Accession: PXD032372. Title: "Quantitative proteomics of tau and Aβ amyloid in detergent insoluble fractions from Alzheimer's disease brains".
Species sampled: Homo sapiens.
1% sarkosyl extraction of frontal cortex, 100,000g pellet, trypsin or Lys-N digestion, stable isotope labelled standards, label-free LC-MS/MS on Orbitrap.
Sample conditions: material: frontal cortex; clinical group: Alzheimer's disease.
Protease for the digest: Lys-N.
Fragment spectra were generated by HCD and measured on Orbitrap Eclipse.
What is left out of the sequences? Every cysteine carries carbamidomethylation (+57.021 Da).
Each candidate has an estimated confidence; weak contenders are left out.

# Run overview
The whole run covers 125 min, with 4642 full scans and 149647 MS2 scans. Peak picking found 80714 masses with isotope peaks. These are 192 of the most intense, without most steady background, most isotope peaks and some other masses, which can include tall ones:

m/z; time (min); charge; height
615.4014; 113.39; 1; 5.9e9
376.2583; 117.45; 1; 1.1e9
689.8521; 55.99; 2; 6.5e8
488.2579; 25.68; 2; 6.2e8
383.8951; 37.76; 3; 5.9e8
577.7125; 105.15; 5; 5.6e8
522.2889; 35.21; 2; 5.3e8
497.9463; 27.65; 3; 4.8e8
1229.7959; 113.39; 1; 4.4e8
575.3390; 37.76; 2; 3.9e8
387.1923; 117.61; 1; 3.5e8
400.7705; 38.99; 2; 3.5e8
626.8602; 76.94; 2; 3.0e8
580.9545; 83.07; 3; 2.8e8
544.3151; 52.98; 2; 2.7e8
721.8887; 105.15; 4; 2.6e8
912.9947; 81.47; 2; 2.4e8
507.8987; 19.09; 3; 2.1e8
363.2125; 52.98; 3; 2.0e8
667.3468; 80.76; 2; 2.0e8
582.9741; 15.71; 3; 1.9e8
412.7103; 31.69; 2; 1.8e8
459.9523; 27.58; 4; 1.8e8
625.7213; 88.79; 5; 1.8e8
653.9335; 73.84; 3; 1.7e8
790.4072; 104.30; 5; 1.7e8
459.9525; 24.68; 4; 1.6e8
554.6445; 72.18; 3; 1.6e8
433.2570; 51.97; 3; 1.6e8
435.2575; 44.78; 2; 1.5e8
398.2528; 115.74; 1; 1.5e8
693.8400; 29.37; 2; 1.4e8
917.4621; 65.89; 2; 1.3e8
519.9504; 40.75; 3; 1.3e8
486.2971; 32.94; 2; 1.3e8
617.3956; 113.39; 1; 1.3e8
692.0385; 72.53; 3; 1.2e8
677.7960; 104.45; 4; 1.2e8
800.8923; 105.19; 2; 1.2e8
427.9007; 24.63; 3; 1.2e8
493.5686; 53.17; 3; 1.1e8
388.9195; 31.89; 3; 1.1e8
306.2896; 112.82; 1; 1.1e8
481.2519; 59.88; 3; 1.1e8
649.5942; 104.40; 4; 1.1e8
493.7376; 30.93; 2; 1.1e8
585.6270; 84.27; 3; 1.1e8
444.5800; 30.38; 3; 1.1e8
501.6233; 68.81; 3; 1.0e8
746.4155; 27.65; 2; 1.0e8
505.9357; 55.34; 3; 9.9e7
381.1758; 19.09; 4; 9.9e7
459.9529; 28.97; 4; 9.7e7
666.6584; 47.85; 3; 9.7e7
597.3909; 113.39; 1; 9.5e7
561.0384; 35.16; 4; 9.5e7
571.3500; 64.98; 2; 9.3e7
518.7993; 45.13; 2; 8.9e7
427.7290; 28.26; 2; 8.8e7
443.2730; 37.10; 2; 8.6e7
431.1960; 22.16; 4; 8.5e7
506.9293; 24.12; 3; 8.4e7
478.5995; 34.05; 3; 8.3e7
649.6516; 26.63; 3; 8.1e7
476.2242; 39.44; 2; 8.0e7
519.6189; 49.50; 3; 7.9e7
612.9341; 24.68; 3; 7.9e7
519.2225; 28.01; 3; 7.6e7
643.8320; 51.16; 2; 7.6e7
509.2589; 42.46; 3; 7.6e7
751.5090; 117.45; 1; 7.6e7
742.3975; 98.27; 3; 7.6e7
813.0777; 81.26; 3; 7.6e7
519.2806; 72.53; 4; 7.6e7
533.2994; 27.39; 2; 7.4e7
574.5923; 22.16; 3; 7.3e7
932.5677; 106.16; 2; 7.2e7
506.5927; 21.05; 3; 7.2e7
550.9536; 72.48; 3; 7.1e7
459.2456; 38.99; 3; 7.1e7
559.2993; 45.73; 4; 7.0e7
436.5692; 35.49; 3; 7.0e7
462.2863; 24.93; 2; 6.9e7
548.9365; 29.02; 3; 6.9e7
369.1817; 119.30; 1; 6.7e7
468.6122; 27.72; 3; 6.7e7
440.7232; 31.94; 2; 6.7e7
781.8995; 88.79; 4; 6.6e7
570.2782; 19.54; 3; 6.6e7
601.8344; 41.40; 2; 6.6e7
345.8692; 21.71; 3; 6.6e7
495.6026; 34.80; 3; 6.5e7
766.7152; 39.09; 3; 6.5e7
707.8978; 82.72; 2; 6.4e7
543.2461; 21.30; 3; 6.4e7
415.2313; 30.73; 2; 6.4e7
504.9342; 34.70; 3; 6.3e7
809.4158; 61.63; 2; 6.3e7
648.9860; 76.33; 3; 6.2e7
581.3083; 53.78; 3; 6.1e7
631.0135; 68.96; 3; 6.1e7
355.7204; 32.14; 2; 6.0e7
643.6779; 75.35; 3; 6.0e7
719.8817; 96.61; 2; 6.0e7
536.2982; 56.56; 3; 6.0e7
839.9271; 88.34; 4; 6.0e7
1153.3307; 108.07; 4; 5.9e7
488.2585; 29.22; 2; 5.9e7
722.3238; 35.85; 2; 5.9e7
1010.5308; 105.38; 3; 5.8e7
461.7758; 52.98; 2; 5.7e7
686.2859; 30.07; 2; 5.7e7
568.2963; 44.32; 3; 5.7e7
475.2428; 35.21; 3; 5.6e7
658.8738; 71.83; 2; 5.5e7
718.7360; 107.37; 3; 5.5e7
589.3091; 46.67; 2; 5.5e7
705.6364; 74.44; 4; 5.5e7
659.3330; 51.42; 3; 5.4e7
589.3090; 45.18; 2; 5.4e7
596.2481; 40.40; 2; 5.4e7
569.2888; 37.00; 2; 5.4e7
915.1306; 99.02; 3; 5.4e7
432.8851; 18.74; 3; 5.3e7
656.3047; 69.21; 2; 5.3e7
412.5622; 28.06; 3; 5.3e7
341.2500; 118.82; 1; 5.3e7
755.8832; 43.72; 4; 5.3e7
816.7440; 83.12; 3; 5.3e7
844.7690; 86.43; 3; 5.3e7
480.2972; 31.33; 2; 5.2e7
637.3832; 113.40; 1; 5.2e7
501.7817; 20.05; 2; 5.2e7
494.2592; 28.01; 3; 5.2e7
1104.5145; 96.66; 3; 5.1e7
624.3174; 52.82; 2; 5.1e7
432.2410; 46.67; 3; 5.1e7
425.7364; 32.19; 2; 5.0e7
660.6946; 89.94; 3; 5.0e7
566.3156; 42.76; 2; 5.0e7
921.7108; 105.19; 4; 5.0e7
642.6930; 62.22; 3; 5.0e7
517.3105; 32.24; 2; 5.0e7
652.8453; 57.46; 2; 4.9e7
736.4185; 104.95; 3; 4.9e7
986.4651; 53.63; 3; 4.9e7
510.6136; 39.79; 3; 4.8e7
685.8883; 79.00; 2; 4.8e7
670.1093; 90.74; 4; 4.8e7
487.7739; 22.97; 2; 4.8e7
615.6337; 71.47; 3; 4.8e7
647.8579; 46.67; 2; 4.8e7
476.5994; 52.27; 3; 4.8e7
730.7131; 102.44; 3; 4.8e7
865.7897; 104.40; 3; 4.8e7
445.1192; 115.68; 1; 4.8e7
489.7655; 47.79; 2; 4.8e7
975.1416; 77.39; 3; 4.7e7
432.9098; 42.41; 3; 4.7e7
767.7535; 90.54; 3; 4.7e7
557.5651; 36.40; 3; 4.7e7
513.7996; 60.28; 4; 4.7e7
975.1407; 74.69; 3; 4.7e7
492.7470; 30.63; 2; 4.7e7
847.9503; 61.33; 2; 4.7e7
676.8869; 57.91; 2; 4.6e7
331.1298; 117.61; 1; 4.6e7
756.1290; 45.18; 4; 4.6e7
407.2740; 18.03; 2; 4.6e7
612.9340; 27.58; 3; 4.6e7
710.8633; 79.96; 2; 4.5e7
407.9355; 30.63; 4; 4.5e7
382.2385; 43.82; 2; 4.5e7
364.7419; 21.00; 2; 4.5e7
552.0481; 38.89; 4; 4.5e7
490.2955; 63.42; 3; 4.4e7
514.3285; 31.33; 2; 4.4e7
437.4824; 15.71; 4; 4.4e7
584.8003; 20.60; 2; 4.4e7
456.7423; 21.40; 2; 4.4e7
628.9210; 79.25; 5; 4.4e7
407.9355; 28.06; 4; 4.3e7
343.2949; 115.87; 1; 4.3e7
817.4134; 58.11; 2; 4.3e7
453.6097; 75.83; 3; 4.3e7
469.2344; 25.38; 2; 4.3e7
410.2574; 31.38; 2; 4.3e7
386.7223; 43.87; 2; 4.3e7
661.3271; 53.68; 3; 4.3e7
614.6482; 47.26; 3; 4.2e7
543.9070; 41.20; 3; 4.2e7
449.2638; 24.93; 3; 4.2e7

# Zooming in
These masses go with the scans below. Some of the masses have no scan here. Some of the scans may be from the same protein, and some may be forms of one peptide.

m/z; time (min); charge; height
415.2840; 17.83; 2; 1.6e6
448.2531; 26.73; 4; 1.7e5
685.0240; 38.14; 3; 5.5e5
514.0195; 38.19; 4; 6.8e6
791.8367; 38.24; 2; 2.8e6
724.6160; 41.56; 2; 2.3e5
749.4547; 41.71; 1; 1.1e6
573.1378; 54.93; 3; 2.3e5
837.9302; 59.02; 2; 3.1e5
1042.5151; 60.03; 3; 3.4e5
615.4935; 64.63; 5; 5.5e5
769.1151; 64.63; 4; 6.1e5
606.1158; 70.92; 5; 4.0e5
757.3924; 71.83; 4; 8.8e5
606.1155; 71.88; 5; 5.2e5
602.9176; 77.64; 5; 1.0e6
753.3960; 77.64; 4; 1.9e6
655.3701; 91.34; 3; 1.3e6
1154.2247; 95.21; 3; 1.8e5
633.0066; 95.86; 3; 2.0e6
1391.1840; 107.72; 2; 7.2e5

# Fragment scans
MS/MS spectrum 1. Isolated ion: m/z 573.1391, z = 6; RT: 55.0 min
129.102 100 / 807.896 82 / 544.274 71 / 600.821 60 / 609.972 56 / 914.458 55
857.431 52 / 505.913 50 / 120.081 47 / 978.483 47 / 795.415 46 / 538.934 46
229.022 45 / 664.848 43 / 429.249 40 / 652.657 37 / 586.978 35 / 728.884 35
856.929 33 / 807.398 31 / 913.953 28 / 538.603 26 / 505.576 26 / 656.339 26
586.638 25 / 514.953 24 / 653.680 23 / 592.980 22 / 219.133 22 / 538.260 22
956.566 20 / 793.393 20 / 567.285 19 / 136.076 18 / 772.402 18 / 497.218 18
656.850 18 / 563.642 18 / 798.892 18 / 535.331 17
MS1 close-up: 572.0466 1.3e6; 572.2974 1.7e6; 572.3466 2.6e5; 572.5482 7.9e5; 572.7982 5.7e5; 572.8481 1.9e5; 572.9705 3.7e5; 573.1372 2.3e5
Likeliest peptide: not identified

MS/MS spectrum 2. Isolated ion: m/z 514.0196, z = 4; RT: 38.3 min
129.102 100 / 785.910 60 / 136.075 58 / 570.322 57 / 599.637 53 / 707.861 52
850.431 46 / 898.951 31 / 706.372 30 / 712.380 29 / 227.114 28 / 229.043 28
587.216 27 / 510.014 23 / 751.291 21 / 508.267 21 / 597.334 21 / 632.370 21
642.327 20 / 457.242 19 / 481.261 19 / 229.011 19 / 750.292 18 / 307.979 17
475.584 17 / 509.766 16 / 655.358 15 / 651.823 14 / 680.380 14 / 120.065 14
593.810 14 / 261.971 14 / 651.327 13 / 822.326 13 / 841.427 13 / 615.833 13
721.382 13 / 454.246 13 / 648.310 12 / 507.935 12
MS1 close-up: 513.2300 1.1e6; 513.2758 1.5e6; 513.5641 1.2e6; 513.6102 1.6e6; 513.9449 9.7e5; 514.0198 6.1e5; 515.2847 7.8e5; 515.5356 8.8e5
Likeliest peptide: KGAPEGVIDRCTHIRVGST - firm, 99%
Identified fragments:
785.91  y14++
599.64  y16+++
707.86  y12++
850.43  y15++
898.95  y16++
510.01  p-NH3++++ isotope
632.37  y6
642.33  y18+++
509.77  p-NH3++++
651.82  y11++ isotope
120.07  y1
593.81  y10++
651.33  y11++
841.43  y15-H2O++

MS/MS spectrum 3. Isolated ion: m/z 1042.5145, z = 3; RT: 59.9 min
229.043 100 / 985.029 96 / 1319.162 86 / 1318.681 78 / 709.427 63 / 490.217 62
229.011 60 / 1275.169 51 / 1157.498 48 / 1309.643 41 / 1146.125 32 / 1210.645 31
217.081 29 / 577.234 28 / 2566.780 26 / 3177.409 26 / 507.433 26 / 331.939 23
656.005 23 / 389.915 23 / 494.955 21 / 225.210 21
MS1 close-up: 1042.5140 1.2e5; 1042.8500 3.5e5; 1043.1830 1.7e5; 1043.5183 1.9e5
Likeliest peptide: KQLPLEPESPSGQVGPRPAPPQEESPSSEA - tentative, 60%; none of these - tentative, 40%
Identified fragments:
985.03  b19++
1318.68  b25++
709.43  b6
490.22  y5
1275.17  b24++
1157.50  y11
1309.64  b25-H2O++
1146.13  b22++
1210.65  b23++

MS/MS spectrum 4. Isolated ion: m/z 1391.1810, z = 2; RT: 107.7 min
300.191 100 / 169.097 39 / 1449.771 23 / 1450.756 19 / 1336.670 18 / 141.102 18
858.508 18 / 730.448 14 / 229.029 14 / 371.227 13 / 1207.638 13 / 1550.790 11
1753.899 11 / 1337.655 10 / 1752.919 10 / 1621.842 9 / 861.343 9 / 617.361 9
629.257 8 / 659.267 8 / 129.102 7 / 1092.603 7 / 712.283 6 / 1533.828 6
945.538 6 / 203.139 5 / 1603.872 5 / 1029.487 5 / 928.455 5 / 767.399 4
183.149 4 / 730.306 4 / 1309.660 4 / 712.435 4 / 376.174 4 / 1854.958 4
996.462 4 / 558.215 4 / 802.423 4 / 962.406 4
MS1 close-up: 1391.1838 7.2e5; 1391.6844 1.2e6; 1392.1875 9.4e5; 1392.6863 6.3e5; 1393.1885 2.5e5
Likeliest peptide: KIVEFLQSFDEITAMTGDGVNDAPAL - firm, 99%
Identified fragments:
300.19  y3
169.10  AP internal
1449.77  b12
1336.67  b11
141.10  AP-CO internal
858.51  b7
730.45  b6
371.23  y4
1207.64  b10
1550.79  b13
1752.92  b15
1621.84  b14
617.36  b5
1092.60  b9
945.54  b8
203.14  y2
1029.49  y11
928.46  y10
767.40  b13-NH3++
712.44  b6-H2O
802.42  b14-H2O++

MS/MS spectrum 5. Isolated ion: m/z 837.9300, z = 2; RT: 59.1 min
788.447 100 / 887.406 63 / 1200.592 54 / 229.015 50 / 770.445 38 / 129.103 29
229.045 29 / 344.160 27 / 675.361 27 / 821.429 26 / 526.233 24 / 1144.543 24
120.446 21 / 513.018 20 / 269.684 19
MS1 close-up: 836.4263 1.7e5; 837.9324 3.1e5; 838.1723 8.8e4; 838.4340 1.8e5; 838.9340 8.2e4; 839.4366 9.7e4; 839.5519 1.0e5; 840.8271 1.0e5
Likeliest peptide: KSTSLASIPGEEIQQS - tentative, 60%; none of these - tentative, 40%
Identified fragments:
788.45  b8
887.41  y8
1200.59  b12
770.45  b8-H2O
344.16  y3-H2O
675.36  b7

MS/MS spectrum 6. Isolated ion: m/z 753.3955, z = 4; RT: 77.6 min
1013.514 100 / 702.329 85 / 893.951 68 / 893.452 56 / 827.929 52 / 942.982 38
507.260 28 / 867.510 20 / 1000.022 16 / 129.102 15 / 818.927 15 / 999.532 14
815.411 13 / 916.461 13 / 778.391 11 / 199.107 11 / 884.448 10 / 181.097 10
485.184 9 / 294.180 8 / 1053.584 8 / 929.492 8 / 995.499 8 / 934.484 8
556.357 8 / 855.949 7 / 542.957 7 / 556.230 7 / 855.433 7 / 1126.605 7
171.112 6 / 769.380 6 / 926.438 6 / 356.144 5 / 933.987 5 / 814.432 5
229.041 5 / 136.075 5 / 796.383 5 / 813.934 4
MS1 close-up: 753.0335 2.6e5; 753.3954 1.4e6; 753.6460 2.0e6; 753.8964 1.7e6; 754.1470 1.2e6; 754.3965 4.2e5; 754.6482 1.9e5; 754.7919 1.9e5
Likeliest peptide: KRVATPVDWKDGDSVMVLPTIPEEEAK - good, 90%
Identified fragments:
1013.51  y9
702.33  y6
893.95  b16++ isotope
893.45  b16++
827.93  b15++
942.98  b17++
507.26  y9++
867.51  b8
129.10  y1-H2O
818.93  b15-H2O++
999.53  b18++
815.41  y7
916.46  y8
778.39  b14++
199.11  TP internal
884.45  b16-H2O++
181.10  TP-H2O internal
485.18  PEEE internal
1053.58  b9
995.50  y9-H2O
934.48  b17-H2O++ isotope
556.36  b5
1126.61  y10
171.11  VA internal
769.38  b14-H2O++
356.14  PEE internal
933.99  b17-H2O++

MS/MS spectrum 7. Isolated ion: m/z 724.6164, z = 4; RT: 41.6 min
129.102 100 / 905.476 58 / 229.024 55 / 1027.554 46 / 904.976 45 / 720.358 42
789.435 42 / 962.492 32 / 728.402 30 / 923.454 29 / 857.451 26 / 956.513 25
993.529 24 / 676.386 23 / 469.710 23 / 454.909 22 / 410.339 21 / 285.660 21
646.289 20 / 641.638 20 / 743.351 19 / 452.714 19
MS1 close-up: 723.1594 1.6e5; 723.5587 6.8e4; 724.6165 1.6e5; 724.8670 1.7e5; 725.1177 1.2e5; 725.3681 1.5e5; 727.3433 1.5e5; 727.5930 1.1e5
Likeliest peptide: KQDSKEANAN[+0.9840]GSSPEPVKAVEARSPGLQ - good, 85%; none of these - speculative, 15%
Identified fragments:
905.48  y18++ isotope
1027.55  y10
904.98  y18++
720.36  p-NH3++++
789.44  y15++
962.49  y19++
728.40  y7
857.45  y8
956.51  y9
676.39  y13++

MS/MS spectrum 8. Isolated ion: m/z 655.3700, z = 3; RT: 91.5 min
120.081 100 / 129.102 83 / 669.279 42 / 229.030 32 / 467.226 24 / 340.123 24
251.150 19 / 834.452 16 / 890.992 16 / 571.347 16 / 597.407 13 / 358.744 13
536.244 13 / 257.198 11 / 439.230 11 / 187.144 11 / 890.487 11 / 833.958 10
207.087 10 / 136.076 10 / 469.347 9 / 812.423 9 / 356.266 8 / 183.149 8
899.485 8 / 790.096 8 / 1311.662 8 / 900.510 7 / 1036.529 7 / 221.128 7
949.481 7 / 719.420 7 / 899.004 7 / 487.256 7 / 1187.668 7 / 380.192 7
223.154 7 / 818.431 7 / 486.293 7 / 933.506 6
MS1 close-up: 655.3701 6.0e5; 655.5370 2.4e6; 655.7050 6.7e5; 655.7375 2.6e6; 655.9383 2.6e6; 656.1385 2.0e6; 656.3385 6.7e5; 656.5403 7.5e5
Likeliest peptide: unknown

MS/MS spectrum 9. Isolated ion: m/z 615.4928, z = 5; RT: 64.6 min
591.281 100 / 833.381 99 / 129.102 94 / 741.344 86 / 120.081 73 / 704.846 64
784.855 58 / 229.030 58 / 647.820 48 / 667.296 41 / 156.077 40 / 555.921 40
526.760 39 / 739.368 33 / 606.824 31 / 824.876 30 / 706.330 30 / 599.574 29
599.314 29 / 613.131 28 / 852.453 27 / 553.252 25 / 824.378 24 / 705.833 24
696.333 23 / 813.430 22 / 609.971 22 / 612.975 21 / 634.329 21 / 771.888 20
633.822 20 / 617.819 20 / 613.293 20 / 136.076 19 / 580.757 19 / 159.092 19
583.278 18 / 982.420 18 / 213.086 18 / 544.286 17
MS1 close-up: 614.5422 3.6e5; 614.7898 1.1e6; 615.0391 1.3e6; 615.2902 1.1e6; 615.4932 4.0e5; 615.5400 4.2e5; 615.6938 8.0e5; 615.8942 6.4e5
Likeliest peptide: KAFTGREFDELNPSAQRDACLNARCF - good, 90%
Identified fragments:
591.28  b10++
833.38  y14++
741.34  y12++
120.08  imm F
704.85  b12++
784.86  y13++
647.82  b11++
667.30  y5
555.92  y14+++
526.76  b9++
824.88  y14-H2O++ isotope
553.25  y4
824.38  y14-H2O++
696.33  b12-NH3++

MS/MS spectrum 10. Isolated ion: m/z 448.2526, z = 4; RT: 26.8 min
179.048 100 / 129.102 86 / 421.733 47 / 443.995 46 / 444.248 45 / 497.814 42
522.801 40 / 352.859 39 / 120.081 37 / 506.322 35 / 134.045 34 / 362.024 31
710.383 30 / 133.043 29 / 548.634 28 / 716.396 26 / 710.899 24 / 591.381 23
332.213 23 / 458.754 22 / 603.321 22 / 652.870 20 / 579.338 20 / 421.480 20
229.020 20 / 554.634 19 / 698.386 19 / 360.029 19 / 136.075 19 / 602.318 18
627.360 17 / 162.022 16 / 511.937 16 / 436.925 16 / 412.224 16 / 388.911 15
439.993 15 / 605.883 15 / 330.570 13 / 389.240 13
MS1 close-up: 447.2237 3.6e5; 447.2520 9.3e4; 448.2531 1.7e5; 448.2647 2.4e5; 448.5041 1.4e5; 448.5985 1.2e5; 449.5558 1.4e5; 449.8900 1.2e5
Likeliest peptide: KELDFIKRQEAERK - firm, 98%
Identified fragments:
129.10  y1-H2O
444.00  p-NH3++++
444.25  p-NH3++++ isotope
522.80  y8++
120.08  imm F
710.38  y11++
548.63  b13+++
458.75  y7++
652.87  y10++
579.34  y9++
554.63  y13+++

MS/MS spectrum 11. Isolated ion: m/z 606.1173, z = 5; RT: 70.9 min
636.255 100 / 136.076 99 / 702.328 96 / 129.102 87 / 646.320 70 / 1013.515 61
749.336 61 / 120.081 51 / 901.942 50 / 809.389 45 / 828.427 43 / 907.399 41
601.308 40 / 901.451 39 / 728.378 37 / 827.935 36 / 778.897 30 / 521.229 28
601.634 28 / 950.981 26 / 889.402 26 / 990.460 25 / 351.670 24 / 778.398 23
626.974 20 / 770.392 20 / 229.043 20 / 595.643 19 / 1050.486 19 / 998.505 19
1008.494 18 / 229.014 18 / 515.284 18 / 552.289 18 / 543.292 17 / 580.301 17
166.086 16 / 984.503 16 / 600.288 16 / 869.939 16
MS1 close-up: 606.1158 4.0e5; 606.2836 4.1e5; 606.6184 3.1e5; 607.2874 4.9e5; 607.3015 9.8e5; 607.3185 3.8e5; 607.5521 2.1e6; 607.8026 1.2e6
Relative to scan 6, this peptide measures about 16.00 Da heavier. The peaks in common include scan 6's b14++, b15++, y6 and y9. Moved by the same mass, divided by the ion's charge: scan 6's b16++ to 901.45, b17++ to 950.98.
Likeliest peptide: KRVATPVDWKDGDSVM[+15.9949]VLPTIPEEEAK - tentative, 60%; none of these - tentative, 40%
Identified fragments:
702.33  y6
129.10  y1-H2O
1013.52  y9
828.43  y15-H2O++
601.31  b16+++
901.45  b16++
827.94  b15++
778.90  b14++ isotope
950.98  b17++
351.67  y6++
778.40  b14++
998.51  b18-H2O++
552.29  b15+++
Apparently also in the isolation window: KGTDIMYTGTLDCWR, charge 3, m/z 606.28; its peaks: b5 515.28, y3 521.23, y4 636.26, b6 646.32, y5 749.34, b7 809.39

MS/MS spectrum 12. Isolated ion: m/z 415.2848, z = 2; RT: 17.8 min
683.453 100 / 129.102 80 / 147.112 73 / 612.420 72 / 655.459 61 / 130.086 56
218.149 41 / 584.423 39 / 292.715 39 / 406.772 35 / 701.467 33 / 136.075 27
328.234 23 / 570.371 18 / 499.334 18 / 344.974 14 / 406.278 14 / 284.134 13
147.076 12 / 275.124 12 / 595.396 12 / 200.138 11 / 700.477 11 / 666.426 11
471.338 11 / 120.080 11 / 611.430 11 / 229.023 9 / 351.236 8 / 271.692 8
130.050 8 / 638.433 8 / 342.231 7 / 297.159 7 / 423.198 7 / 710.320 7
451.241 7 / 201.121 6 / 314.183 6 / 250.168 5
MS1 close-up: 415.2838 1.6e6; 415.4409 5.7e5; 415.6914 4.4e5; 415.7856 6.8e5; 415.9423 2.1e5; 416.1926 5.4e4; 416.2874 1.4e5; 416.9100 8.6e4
Likeliest peptide: KRTLLAK - good, 90%
Identified fragments:
683.45  b6
129.10  y1-H2O
147.11  y1
612.42  b5
655.46  a6
130.09  y1-NH3
218.15  y2
584.42  a5
406.77  p-NH3++
701.47  y6
499.33  b4
406.28  p-H2O++
595.40  b5-NH3
200.14  y2-H2O
666.43  b6-NH3
471.34  a4
351.24  y6++
342.23  b6++
201.12  y2-NH3
250.17  b4++

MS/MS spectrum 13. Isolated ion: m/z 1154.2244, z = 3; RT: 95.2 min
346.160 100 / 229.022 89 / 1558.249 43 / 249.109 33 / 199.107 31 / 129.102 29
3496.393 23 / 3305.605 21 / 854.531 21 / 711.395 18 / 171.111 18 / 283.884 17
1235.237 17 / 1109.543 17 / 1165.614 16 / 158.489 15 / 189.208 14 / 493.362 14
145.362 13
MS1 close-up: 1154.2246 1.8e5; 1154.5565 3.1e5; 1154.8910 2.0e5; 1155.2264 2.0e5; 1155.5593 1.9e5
Likeliest peptide: KLIALSIDSVEDHLAWSKDINAYNCEEPTE - tentative, 60%; none of these - tentative, 40%
Identified fragments:
346.16  y3
1558.25  b27++
249.11  y2
854.53  b8
711.40  b13++

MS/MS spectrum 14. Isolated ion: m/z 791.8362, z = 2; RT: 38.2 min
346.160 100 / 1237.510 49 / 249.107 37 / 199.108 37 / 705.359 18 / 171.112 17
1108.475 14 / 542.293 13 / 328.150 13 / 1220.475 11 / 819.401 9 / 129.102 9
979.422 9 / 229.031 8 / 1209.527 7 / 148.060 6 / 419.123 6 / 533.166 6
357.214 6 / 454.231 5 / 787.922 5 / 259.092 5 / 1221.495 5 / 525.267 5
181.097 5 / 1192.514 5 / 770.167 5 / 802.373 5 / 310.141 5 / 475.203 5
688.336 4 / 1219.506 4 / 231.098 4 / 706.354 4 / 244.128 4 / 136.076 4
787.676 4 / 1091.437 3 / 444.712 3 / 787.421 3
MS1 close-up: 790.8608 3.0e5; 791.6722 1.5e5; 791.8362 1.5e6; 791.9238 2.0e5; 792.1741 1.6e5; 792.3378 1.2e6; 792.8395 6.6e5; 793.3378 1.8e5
Likeliest peptide: KDINAYNCEEPTE - firm, 99%
Identified fragments:
346.16  y3
1237.51  b10
249.11  y2
199.11  PT internal
705.36  b6
171.11  PT-CO internal
1108.48  b9
542.29  b5
328.15  y3-H2O
1220.48  b10-NH3
819.40  b7
979.42  b8
1209.53  a10
148.06  y1
419.12  CEE internal
533.17  NCEE internal
357.21  b3
454.23  b4-NH3
259.09  EE internal
525.27  b5-NH3
181.10  PT-H2O internal
802.37  b7-NH3
475.20  y4
688.34  b6-NH3
1219.51  b10-H2O
231.10  y2-H2O
244.13  b2
136.08  imm Y
1091.44  b9-NH3

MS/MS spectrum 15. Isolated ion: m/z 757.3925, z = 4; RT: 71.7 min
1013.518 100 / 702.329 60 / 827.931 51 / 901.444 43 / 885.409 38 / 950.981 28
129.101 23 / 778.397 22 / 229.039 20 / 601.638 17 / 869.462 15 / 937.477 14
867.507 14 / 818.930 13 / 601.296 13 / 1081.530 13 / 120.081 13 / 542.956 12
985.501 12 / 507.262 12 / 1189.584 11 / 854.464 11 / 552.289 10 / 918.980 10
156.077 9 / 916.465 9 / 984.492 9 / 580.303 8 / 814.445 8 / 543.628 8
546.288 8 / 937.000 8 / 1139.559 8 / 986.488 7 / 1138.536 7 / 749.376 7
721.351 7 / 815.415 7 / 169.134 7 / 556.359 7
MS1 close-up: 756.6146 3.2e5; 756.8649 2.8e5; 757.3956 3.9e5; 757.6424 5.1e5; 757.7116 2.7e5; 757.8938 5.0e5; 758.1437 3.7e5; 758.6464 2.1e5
Relative to scan 6, this peptide measures about 15.99 Da heavier. Recurring here: scan 6's b8, b14++, b15++, y6, y7, y8, y9 and y9++. Shifted by that mass, divided by the ion's charge: scan 6's b16++ to 901.44, b17++ to 950.98.
Likeliest peptide: KRVATPVDWKDGDSVM[+15.9949]VLPTIPEEEAK - good, 90%
Identified fragments:
1013.52  y9
702.33  y6
827.93  b15++
901.44  b16++
950.98  b17++
129.10  y1-H2O
778.40  b14++
867.51  b8
818.93  b15-H2O++
601.30  b16+++
507.26  y9++
552.29  b15+++
916.47  y8
815.42  y7
556.36  b5

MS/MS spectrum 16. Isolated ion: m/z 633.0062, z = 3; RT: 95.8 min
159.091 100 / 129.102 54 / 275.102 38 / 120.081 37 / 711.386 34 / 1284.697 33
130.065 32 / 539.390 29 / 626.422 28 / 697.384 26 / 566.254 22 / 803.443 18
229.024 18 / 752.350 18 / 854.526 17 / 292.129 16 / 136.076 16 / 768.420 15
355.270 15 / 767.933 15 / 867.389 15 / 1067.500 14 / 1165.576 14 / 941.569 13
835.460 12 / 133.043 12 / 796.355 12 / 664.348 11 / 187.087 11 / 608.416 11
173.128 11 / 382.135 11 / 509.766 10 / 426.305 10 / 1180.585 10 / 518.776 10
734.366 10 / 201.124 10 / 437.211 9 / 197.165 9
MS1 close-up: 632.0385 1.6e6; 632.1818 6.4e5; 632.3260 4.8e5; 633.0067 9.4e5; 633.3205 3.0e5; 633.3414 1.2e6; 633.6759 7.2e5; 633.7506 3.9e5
Likeliest peptide: KLIALSIDSVEDHLAWS - firm, 99%
Identified fragments:
159.09  imm W
711.39  b13++
1284.70  b12
539.39  b5
626.42  b6
803.44  b15++
854.53  b8
292.13  y2
355.27  b3
767.93  b14++
941.57  b9
608.42  b6-H2O
173.13  LS-CO internal
382.14  EDH internal
426.31  b4
201.12  LS internal
437.21  DHLA internal

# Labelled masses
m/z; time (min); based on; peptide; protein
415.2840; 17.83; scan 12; KRTLLAK; SLC1A3
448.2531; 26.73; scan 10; KELDFIKRQEAERK; PPP1R9A
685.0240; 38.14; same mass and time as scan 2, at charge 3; KGAPEGVIDRCTHIRVGST; ATP2A2
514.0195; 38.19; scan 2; KGAPEGVIDRCTHIRVGST; ATP2A2
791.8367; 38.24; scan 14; KDINAYNCEEPTE; PRDX6
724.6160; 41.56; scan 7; KQDSKEANAN[+0.9840]GSSPEPVKAVEARSPGLQ; MAP7D1
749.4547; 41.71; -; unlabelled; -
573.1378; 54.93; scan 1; unlabelled; -
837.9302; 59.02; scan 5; KSTSLASIPGEEIQQS (uncertain); PPP1R9A, if the peptide is right
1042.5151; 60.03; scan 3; KQLPLEPESPSGQVGPRPAPPQEESPSSEA (uncertain); MAP7D1, if the peptide is right
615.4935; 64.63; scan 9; KAFTGREFDELNPSAQRDACLNARCF; ATP2A2
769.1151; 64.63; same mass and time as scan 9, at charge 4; KAFTGREFDELNPSAQRDACLNARCF; ATP2A2
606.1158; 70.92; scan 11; KRVATPVDWKDGDSVM[+15.9949]VLPTIPEEEAK (uncertain); PRDX6, if the peptide is right
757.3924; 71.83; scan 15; KRVATPVDWKDGDSVM[+15.9949]VLPTIPEEEAK; PRDX6
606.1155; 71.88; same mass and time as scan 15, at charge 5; KRVATPVDWKDGDSVM[+15.9949]VLPTIPEEEAK; PRDX6
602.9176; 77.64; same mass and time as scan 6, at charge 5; KRVATPVDWKDGDSVMVLPTIPEEEAK; PRDX6
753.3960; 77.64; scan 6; KRVATPVDWKDGDSVMVLPTIPEEEAK; PRDX6
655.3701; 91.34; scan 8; unlabelled; -
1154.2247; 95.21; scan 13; KLIALSIDSVEDHLAWSKDINAYNCEEPTE (uncertain); PRDX6, if the peptide is right
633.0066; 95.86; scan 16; KLIALSIDSVEDHLAWS; PRDX6
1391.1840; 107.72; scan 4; KIVEFLQSFDEITAMTGDGVNDAPAL; ATP2A2

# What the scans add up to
- Scans 2, 4 and 9: 3 peptides of Sarcoplasmic/endoplasmic reticulum calcium ATPase 2 (ATP2A2, P16615). These scans cover residues 514-532, 650-675 and 685-710 of its 1042 residues.
- Scans 6, 14, 15 and 16: 3 peptides of Peroxiredoxin-6 (PRDX6, P30041). These scans cover residues 67-96 and 173-199 of its 224 residues. Scans 11 and 13 may belong here too.